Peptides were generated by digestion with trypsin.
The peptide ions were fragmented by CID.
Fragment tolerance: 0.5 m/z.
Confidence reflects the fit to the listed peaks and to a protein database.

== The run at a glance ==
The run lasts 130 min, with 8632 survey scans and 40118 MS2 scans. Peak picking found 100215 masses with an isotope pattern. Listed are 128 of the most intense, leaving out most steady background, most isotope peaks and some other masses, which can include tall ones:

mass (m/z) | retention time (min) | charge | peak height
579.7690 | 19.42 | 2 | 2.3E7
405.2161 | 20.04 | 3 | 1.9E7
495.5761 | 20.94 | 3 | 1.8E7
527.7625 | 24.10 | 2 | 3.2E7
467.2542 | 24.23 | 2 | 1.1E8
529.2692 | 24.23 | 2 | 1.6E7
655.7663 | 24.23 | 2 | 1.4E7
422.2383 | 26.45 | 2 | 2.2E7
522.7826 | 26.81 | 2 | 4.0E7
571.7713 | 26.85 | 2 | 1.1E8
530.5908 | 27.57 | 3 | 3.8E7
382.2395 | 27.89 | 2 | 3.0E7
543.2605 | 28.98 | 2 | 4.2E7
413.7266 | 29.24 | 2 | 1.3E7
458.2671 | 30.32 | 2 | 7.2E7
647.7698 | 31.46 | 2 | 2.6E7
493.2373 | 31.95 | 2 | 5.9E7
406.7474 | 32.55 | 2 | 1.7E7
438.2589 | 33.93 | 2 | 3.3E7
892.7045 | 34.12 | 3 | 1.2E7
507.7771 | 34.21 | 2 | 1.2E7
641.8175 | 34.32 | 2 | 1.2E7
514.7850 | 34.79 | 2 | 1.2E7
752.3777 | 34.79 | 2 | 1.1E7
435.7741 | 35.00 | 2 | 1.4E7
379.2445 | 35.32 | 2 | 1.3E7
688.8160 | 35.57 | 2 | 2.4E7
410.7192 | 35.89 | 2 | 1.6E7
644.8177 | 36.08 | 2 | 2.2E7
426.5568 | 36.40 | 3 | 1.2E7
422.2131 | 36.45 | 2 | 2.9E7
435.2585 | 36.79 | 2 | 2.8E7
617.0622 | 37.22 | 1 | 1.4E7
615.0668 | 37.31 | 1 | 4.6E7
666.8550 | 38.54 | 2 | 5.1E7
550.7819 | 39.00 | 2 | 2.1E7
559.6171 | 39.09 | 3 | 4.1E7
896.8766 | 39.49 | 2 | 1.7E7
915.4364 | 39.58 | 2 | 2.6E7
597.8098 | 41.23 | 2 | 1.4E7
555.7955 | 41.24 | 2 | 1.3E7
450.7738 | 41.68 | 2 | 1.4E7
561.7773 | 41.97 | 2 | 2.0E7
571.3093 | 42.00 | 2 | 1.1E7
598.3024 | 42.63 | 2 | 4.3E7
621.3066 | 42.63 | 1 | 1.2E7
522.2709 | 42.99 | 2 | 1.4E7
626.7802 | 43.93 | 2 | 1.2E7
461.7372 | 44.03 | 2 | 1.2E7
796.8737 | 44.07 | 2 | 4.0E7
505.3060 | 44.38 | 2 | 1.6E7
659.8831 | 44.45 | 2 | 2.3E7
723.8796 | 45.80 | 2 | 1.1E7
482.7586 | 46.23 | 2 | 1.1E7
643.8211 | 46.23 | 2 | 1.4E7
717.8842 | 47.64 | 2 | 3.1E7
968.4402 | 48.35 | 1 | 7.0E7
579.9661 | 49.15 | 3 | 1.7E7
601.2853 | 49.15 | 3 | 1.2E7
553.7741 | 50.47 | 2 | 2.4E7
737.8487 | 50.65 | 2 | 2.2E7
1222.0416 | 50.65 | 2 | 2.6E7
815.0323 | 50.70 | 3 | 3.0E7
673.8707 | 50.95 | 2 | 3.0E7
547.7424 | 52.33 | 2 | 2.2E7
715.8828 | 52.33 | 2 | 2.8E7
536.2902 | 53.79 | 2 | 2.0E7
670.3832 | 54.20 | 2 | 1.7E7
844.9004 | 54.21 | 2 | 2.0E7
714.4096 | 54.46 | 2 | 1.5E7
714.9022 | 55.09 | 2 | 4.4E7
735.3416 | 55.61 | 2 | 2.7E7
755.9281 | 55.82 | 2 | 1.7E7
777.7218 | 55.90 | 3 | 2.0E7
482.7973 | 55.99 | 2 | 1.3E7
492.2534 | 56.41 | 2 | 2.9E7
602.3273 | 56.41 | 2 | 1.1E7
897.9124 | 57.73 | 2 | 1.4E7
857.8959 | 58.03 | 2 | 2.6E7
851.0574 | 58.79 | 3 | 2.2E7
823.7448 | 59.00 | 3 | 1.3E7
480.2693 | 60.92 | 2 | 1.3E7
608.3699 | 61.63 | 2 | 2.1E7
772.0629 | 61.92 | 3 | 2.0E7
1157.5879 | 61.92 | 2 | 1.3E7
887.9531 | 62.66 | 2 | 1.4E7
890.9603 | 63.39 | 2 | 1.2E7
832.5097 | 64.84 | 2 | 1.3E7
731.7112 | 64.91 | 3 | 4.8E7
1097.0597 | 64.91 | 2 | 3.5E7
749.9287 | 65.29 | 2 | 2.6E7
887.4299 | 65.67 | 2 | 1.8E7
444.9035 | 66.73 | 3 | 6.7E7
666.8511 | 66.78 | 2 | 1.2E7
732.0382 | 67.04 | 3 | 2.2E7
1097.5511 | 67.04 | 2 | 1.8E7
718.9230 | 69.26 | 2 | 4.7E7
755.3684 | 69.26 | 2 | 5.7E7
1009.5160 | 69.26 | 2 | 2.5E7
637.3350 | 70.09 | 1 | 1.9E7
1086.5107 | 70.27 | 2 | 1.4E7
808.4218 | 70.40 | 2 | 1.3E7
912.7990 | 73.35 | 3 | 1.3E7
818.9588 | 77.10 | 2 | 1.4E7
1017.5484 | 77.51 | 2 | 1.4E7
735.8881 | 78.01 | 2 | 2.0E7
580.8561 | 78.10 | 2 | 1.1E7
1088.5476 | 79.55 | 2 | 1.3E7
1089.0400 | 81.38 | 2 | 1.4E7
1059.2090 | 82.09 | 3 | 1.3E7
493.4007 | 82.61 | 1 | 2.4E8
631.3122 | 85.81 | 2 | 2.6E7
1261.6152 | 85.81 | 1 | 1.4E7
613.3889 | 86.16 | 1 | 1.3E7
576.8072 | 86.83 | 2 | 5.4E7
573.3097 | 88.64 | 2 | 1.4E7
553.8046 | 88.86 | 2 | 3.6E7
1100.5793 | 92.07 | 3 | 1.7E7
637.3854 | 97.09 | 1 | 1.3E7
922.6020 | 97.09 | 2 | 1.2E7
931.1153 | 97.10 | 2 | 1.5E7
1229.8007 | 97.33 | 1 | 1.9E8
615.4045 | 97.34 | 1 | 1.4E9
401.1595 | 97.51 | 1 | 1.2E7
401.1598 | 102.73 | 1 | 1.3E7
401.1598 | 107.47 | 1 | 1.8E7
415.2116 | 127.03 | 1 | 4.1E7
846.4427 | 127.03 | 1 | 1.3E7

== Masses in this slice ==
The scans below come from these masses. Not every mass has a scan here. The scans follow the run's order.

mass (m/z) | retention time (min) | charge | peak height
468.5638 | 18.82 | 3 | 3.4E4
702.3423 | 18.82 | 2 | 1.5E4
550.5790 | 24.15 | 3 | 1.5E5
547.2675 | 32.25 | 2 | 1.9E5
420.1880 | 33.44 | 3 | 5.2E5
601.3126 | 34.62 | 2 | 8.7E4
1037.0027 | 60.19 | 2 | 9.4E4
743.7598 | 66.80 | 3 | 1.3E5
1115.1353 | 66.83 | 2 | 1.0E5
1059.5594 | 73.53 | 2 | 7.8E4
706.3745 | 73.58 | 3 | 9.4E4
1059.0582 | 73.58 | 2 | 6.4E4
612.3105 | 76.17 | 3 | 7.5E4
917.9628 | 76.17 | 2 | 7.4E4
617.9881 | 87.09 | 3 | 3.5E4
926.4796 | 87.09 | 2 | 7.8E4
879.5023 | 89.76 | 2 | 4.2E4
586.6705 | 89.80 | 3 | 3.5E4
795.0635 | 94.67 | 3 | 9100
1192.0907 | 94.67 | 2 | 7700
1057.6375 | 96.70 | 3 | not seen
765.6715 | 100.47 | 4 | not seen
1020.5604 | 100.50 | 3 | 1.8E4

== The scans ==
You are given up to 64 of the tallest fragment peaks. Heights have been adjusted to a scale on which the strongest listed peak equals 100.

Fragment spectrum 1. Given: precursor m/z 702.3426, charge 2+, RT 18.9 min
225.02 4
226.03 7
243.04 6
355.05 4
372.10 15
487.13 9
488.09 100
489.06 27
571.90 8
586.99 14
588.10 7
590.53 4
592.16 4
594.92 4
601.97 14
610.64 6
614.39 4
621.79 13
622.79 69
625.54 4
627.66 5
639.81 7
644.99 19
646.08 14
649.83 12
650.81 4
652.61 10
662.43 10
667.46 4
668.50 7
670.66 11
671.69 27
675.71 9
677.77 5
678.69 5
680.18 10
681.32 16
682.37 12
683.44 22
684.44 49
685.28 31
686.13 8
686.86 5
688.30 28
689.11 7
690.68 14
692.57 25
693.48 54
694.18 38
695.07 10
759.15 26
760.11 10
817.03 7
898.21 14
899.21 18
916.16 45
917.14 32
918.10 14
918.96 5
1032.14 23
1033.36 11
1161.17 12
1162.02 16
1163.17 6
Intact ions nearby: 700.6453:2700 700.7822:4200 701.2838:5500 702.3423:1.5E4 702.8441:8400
Assignment: NKEDSAATVPTDR (prob. 0.99)
Explained peaks: 488.09 y4, 693.48 precursor-H2O++, 916.16 b9, 694.18 precursor-NH3++, 688.30 y6, 489.06 y4 M+1, 759.15 y7, 1032.14 y10, 644.99 b6, 899.21 b9-NH3 or y9-H2O, 372.10 b3, 586.99 y5, 898.21 b9-H2O, 1161.17 y11, 760.11 y7 M+1, 487.13 b4, 689.11 y6 M+1, 226.03 b2-NH3, 817.03 b8, 588.10 y5 M+1, 243.04 b2, 355.05 b3-NH3, 225.02 b2-H2O

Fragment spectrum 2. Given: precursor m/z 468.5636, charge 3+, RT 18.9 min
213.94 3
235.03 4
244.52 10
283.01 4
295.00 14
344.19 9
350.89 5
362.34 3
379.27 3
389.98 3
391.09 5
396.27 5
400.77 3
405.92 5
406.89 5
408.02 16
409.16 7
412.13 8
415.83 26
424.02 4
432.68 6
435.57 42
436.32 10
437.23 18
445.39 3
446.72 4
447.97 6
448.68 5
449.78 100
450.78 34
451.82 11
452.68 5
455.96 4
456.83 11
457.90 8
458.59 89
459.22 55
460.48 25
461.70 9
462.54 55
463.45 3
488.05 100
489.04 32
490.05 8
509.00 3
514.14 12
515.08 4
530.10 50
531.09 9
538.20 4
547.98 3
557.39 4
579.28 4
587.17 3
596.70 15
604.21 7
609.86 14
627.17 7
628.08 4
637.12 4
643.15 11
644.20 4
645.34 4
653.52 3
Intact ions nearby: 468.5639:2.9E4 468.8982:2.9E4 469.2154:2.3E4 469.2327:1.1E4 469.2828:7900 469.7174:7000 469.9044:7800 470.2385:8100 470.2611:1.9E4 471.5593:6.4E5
Assignment: NKEDSAATVPTDR (prob. 0.95)
Explained peaks: 488.05 y4, 449.78 b9-H2O++, 458.59 b9++, 462.54 precursor-H2O+++, 489.04 y4 M+1, 415.83 y8++, 244.52 b4++ or y4++, 344.19 a3

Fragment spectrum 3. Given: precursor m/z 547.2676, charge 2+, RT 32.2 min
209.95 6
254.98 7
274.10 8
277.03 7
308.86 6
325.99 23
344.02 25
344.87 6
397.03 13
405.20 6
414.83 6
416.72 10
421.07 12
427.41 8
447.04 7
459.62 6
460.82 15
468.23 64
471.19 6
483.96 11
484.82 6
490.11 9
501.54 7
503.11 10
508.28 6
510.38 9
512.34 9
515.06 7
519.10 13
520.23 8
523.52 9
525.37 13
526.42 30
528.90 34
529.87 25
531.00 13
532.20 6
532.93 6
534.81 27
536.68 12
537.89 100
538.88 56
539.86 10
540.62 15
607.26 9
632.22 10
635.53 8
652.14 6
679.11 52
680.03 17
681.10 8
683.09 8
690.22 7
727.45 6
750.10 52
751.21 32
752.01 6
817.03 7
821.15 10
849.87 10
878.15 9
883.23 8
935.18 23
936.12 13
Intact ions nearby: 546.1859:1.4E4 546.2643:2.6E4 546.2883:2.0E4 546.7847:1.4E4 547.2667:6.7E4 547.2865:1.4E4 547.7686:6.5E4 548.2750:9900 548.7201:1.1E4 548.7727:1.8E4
Assignment: SAGGAAEEFVR (prob. 0.95)
Explained peaks: 537.89 precursor-H2O++, 468.23 y9++, 750.10 y6, 679.11 y5, 751.21 y6 M+1, 344.02 b5, 325.99 b5-H2O, 935.18 y9, 680.03 y5 M+1, 397.03 b6-H2O, 936.12 y9 M+1, 421.07 y3, 821.15 y7, 878.15 y8, 274.10 y2, 254.98 b4-H2O, 414.83 b6

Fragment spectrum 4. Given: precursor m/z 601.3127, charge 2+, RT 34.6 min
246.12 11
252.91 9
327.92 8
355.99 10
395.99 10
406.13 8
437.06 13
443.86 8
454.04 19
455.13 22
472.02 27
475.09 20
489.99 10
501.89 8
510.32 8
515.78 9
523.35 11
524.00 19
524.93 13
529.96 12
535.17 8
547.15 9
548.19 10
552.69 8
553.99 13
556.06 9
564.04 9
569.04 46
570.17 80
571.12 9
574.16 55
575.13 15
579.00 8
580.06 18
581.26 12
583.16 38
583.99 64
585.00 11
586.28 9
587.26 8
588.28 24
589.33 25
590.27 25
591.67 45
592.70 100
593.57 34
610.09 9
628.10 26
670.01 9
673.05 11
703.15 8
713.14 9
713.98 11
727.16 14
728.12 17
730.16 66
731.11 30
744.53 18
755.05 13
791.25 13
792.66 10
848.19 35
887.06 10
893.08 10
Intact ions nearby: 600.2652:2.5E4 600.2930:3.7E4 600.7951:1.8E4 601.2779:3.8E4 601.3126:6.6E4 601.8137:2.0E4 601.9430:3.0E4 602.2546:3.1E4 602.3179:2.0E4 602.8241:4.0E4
Assignment: GVDSIGVVQDGR (prob. 0.90)
Explained peaks: 730.16 y7, 574.16 y5, 731.11 y7 M+1, 472.02 b5, 628.10 b7, 475.09 y4, 454.04 b5-H2O, 575.13 y5 M+1, 727.16 b8, 673.05 y6, 610.09 b7-H2O, 713.14 y7-NH3, 556.06 y5-H2O

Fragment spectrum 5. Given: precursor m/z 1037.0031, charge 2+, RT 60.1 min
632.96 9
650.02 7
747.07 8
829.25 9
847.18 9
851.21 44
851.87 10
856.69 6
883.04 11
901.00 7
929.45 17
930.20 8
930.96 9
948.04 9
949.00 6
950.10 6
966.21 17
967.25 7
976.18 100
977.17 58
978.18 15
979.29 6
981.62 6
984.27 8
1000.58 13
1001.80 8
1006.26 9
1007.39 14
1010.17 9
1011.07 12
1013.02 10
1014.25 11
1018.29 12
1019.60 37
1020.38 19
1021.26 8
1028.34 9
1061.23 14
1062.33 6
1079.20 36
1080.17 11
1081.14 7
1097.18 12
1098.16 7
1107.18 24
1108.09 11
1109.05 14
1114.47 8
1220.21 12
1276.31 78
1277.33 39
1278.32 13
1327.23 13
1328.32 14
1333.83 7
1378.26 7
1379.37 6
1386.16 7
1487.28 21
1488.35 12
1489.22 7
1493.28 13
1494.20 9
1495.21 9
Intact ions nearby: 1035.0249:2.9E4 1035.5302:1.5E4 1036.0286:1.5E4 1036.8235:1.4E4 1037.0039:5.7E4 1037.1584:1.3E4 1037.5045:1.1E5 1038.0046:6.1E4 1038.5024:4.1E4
Assignment: TLTTYN[+0.9840]GTLMPQTEQAFR (prob. 0.50)
Explained peaks: 976.18 y8, 977.17 y8 M+1, 1079.20 b10-H2O, 1107.18 y9, 966.21 b9, 1493.28 y13, 1097.18 b10, 1220.21 y10, 1108.09 y9 M+1, 1494.20 y13 M+1, 747.07 y13++, 1098.16 b10 M+1, 650.02 y5, 967.25 b9 M+1, 1378.26 y12, 1379.37 y12 M+1

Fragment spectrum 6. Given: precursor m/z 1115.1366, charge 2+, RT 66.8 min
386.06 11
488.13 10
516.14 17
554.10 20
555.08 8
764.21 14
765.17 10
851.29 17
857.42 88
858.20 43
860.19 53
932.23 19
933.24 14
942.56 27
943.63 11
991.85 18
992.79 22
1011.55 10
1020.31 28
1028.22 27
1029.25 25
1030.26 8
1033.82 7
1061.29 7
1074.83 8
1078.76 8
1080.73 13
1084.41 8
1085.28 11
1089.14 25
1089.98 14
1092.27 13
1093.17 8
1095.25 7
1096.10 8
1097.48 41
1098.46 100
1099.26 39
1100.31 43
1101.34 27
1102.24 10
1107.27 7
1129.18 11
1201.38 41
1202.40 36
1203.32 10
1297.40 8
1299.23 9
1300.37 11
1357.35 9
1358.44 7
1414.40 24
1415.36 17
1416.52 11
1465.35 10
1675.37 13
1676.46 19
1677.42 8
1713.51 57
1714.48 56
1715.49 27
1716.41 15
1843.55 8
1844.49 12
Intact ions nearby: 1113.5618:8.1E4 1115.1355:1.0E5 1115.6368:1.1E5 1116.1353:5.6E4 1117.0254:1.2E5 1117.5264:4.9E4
Assignment: VFVGLPTTGGVTPAPAPLPAPAKA (prob. 0.99)
Explained peaks: 857.42 y19++, 1713.51 y19, 1714.48 y19 M+1, 1100.31 y12, 1201.38 y13, 1202.40 y13 M+1, 1028.22 b11, 1101.34 y12 M+1, 942.56 y21++, 1414.40 y16, 554.10 y6, 932.23 y10, 991.85 y22++, 516.14 b5, 1415.36 y16 M+1, 764.21 y8, 386.06 y4, 1129.18 b12, 1300.37 y14, 1465.35 b16, 488.13 a5, 1357.35 y15, 555.08 y6 M+1, 1843.55 b20, 1297.40 b14, 1061.29 b23-H2O++, 1358.44 y15 M+1

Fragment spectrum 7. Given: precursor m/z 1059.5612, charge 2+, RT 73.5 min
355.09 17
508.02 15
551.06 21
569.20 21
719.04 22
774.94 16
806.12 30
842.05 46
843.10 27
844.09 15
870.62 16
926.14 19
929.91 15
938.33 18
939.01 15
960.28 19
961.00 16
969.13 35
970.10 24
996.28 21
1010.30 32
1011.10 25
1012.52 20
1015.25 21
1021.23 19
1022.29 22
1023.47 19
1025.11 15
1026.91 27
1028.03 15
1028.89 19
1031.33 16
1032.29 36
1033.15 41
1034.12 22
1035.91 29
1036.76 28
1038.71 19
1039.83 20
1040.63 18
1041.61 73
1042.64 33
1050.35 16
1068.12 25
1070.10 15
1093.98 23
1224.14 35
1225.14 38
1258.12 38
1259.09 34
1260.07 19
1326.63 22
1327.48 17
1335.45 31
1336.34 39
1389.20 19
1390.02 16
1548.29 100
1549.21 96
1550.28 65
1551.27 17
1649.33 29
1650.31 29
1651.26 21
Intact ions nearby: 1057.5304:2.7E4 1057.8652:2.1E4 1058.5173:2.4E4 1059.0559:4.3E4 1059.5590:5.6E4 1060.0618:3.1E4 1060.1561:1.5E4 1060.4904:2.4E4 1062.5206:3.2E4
Assignment: IQLLTPNIGVVYSGMGPDSR selected as M+1 (prob. 0.40)
Explained peaks: 1548.29 y15, 1549.21 y15 M+1, 1032.29 b10-NH3, 1224.14 y12, 969.13 y9, 806.12 y8, 1650.31 y16 M+1, 1649.33 y16, 1068.12 y10, 970.10 y9 M+1, 719.04 y7, 569.20 b5, 551.06 b5-H2O, 938.33 y18++, 355.09 b3, 1031.33 b10-H2O

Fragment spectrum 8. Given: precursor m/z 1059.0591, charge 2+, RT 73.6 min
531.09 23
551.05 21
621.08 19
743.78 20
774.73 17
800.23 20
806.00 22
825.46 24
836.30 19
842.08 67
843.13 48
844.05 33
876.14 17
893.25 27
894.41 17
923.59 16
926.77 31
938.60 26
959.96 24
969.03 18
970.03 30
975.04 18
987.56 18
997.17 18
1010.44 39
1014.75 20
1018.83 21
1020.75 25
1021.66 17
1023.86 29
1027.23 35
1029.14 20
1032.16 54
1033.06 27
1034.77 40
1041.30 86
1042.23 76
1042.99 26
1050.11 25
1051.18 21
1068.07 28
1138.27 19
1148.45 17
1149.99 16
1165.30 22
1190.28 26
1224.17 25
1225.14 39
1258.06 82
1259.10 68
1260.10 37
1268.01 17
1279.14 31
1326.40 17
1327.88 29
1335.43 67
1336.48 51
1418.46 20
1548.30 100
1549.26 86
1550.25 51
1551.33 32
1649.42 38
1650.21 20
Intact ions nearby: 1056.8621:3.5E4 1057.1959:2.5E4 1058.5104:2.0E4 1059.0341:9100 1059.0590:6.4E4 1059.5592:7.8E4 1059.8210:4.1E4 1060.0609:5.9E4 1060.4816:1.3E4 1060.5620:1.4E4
Assignment: IQLLTPNIGVVYSGMGPDSR (prob. 0.90)
Explained peaks: 938.60 y18++, 1050.11 precursor-H2O++, 825.46 y16++, 531.09 y5

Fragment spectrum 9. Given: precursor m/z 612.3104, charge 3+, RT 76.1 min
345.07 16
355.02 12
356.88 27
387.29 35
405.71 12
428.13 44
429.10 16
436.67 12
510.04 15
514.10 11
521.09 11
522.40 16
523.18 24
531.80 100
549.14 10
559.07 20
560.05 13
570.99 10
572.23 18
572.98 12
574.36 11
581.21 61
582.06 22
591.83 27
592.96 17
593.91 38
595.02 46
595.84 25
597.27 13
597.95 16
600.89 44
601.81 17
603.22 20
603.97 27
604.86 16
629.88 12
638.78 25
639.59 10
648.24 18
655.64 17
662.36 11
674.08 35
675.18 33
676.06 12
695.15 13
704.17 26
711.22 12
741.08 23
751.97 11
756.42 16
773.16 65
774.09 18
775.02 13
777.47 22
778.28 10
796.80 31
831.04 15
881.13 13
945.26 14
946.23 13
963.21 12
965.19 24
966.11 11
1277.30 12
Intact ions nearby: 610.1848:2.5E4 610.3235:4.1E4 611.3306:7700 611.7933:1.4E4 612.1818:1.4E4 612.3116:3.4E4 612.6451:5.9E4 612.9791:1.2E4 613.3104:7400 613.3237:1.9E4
Assignment: ELPNAYQFVVDMPGVR (prob. 0.99)
Explained peaks: 531.80 b9++, 773.16 y7, 581.21 b10++, 428.13 y4, 387.29 y7++, 674.08 y6, 796.80 y14++, 704.17 b12++, 638.78 b11++, 559.07 y5, 572.23 b10-H2O++, 774.09 y7 M+1, 655.64 y11++, 429.10 y4 M+1, 831.04 b15++, 510.04 y9++, 963.21 b8, 436.67 y8++, 574.36 y10++

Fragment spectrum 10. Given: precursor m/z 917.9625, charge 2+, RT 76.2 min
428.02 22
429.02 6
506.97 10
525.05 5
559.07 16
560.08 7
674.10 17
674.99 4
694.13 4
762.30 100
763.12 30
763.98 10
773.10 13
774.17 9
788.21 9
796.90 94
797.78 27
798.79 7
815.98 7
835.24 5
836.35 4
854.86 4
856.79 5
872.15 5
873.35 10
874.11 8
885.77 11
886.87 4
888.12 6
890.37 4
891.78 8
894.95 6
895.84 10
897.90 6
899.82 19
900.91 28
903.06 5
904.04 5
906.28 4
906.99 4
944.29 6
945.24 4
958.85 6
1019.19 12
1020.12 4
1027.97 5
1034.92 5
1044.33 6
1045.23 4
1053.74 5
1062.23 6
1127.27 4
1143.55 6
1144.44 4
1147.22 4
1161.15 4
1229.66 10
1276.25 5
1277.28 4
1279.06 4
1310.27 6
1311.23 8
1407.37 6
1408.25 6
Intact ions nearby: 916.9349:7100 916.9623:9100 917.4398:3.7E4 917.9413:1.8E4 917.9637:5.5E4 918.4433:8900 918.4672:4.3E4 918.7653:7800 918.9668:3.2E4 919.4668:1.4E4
The same neutral mass as scan 9, at another charge and at about the same time. The peaks in common include scan 9's y4, y5, y6, y7 and y14++.
Assignment: ELPNAYQFVVDMPGVR (prob. 0.99)
Explained peaks: 796.90 y14++, 428.02 y4, 674.10 y6, 559.07 y5, 773.10 y7, 1019.19 y9, 506.97 b5-H2O, 788.21 a7, 560.08 y5 M+1, 1044.33 b9-H2O, 1408.25 b12 M+1, 1062.23 b9, 1407.37 b12, 429.02 y4 M+1, 872.15 y8, 525.05 b5, 1276.25 b11, 674.99 y6 M+1, 1277.28 b11 M+1, 1020.12 y9 M+1

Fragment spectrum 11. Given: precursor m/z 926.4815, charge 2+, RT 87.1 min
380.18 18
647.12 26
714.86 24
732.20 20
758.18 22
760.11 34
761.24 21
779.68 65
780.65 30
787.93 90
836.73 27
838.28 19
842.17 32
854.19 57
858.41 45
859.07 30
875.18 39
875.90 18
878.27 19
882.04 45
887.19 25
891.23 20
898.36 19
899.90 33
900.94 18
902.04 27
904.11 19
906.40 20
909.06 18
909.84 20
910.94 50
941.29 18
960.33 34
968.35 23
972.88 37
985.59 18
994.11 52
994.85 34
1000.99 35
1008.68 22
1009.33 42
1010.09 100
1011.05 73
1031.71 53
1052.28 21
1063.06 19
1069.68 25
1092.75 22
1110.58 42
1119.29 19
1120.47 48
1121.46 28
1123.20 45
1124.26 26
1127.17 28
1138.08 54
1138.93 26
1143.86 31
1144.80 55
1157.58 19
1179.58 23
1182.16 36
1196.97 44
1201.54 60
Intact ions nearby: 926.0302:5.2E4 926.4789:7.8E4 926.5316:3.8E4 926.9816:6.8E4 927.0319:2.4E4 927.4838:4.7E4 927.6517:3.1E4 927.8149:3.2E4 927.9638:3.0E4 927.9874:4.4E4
Assignment: TQSWLLISYLDEDLR (prob. 0.90)
Explained peaks: 1010.09 y8, 1011.05 y8 M+1, 1123.20 y9, 760.11 y6, 842.17 b7, 647.12 y5, 1124.26 y9 M+1, 761.24 y6 M+1, 875.90 y14++

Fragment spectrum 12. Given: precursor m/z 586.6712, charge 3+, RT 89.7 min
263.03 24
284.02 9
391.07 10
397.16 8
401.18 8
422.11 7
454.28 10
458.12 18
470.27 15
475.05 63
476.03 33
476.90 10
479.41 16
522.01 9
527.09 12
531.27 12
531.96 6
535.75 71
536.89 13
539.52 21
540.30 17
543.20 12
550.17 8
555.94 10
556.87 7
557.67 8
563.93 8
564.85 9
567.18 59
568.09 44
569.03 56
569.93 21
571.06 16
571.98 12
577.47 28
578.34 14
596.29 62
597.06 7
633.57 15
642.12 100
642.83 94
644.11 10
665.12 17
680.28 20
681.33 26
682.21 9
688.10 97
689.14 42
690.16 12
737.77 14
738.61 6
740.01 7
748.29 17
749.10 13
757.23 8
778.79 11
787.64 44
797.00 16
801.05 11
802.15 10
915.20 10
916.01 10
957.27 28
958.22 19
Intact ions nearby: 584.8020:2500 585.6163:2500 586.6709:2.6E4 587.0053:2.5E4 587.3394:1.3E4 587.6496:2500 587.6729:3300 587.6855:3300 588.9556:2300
Assignment: IAVIGLLYNLGRPDPF (prob. 0.99)
Explained peaks: 642.12 b12++, 688.10 y6, 535.75 b10++, 475.05 y4, 596.29 y10++, 567.18 b6, 787.64 y14++, 689.14 y6 M+1, 681.33 y12++, 263.03 y2, 539.52 y9++, 680.28 b7, 458.12 y8++, 748.29 b14++, 479.41 b9++, 797.00 b15++, 470.27 b9-H2O++, 737.77 y13++, 454.28 b5, 284.02 b3, 401.18 y7++, 397.16 b4, 422.11 b8++

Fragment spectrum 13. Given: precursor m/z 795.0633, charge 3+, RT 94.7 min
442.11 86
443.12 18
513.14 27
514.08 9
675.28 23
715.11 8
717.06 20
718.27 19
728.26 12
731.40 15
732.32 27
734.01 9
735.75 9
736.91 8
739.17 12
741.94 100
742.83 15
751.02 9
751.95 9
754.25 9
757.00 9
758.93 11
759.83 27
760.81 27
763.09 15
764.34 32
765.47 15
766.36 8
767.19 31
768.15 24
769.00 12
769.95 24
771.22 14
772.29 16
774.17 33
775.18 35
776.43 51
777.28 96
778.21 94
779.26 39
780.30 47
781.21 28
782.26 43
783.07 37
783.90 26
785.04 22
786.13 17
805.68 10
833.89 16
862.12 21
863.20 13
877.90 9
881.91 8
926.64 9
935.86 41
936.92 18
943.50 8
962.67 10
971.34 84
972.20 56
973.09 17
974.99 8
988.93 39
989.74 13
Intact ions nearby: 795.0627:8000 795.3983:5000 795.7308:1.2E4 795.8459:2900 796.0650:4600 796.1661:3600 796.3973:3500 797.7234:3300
Assignment: LQAESDSGEFWVLFGGFAPIGR (prob. 0.90)
Explained peaks: 442.11 y4 or b4, 971.34 y18++ or b18++, 935.86 b17++, 774.17 y8, 513.14 y5, 675.28 b12++, 833.89 b15++, 771.22 b8-NH3, 514.08 y5 M+1, 734.01 y13++

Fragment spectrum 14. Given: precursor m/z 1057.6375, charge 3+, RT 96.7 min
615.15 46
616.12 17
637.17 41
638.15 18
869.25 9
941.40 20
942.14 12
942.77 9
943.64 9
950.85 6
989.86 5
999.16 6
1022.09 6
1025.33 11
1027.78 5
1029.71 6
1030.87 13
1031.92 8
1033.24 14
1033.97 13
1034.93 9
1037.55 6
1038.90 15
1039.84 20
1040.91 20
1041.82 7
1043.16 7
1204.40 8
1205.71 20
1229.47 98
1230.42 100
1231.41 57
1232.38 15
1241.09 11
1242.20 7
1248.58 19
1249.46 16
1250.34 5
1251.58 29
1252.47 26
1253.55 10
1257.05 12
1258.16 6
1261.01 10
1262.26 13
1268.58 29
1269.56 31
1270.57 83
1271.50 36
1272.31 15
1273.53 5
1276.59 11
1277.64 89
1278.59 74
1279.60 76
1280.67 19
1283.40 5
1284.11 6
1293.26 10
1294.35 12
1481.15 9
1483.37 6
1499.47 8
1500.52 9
Assignment: no peptide assigned

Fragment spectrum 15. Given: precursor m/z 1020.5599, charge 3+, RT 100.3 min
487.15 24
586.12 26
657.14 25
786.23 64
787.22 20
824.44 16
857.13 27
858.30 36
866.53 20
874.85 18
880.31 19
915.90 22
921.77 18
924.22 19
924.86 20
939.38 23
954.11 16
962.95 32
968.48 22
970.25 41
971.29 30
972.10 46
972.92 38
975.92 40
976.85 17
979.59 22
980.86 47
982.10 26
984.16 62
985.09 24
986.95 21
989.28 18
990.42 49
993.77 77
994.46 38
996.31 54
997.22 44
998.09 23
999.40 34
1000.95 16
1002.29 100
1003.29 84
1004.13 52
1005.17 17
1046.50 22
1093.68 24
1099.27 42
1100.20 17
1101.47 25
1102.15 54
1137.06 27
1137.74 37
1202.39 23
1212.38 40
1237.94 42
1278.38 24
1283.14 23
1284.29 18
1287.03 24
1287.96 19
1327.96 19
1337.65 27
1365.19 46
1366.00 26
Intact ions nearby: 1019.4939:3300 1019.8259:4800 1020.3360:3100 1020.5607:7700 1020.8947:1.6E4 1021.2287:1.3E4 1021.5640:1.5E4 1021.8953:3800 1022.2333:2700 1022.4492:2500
Assignment: VTVTPHLGASTVEAQEGVAIEIAEAVVGALK (prob. 0.90)
Explained peaks: 786.23 y8, 1102.15 b22++, 980.86 b20++, 1365.19 b28++, 1237.94 b25++, 1099.27 y11, 970.25 y10, 1212.38 y12, 1137.74 b23++, 971.29 y10 M+1, 857.13 y9, 586.12 y6, 657.14 y7, 1287.03 b26++, 487.15 y5, 1202.39 b24++, 787.22 y8 M+1, 924.22 b19++, 1100.20 y11 M+1

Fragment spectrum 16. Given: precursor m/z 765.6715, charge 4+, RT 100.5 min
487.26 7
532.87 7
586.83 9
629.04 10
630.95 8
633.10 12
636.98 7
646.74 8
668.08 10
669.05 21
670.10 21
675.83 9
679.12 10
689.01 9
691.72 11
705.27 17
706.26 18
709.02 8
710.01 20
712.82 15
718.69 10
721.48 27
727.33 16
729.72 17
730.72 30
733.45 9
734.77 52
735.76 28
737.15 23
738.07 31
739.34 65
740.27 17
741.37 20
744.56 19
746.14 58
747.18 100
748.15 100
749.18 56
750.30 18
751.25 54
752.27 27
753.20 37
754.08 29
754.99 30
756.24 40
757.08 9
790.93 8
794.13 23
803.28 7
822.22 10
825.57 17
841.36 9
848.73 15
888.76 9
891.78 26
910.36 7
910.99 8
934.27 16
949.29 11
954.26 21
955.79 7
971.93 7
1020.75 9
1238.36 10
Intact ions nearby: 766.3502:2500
Assignment: VTVTPHLGASTVEAQEGVAIEIAEAVVGALK (prob. 0.90)
Explained peaks: 746.14 b15++, 949.29 y19++, 646.74 b13++, 971.93 b20-H2O++, 487.26 y5, 532.87 b11++

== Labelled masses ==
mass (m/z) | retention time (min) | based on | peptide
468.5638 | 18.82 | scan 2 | NKEDSAATVPTDR
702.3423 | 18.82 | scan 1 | NKEDSAATVPTDR
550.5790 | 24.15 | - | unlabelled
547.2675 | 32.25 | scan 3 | SAGGAAEEFVR
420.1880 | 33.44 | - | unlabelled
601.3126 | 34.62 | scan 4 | GVDSIGVVQDGR
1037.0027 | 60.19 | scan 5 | TLTTYN[+0.9840]GTLMPQTEQAFR (only a guess)
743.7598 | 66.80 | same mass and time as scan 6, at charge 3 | VFVGLPTTGGVTPAPAPLPAPAKA
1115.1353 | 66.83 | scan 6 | VFVGLPTTGGVTPAPAPLPAPAKA
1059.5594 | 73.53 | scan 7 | IQLLTPNIGVVYSGMGPDSR selected as M+1 (only a guess)
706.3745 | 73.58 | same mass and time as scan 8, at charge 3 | IQLLTPNIGVVYSGMGPDSR
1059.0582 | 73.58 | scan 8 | IQLLTPNIGVVYSGMGPDSR
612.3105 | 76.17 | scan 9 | ELPNAYQFVVDMPGVR
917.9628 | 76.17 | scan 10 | ELPNAYQFVVDMPGVR
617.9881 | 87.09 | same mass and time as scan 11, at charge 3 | TQSWLLISYLDEDLR
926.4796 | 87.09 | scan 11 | TQSWLLISYLDEDLR
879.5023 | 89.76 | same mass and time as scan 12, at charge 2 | IAVIGLLYNLGRPDPF
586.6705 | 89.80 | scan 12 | IAVIGLLYNLGRPDPF
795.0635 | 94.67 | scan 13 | LQAESDSGEFWVLFGGFAPIGR
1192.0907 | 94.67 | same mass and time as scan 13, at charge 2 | LQAESDSGEFWVLFGGFAPIGR
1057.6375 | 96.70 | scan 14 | unlabelled
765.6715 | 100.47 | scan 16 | VTVTPHLGASTVEAQEGVAIEIAEAVVGALK
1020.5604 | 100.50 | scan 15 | VTVTPHLGASTVEAQEGVAIEIAEAVVGALK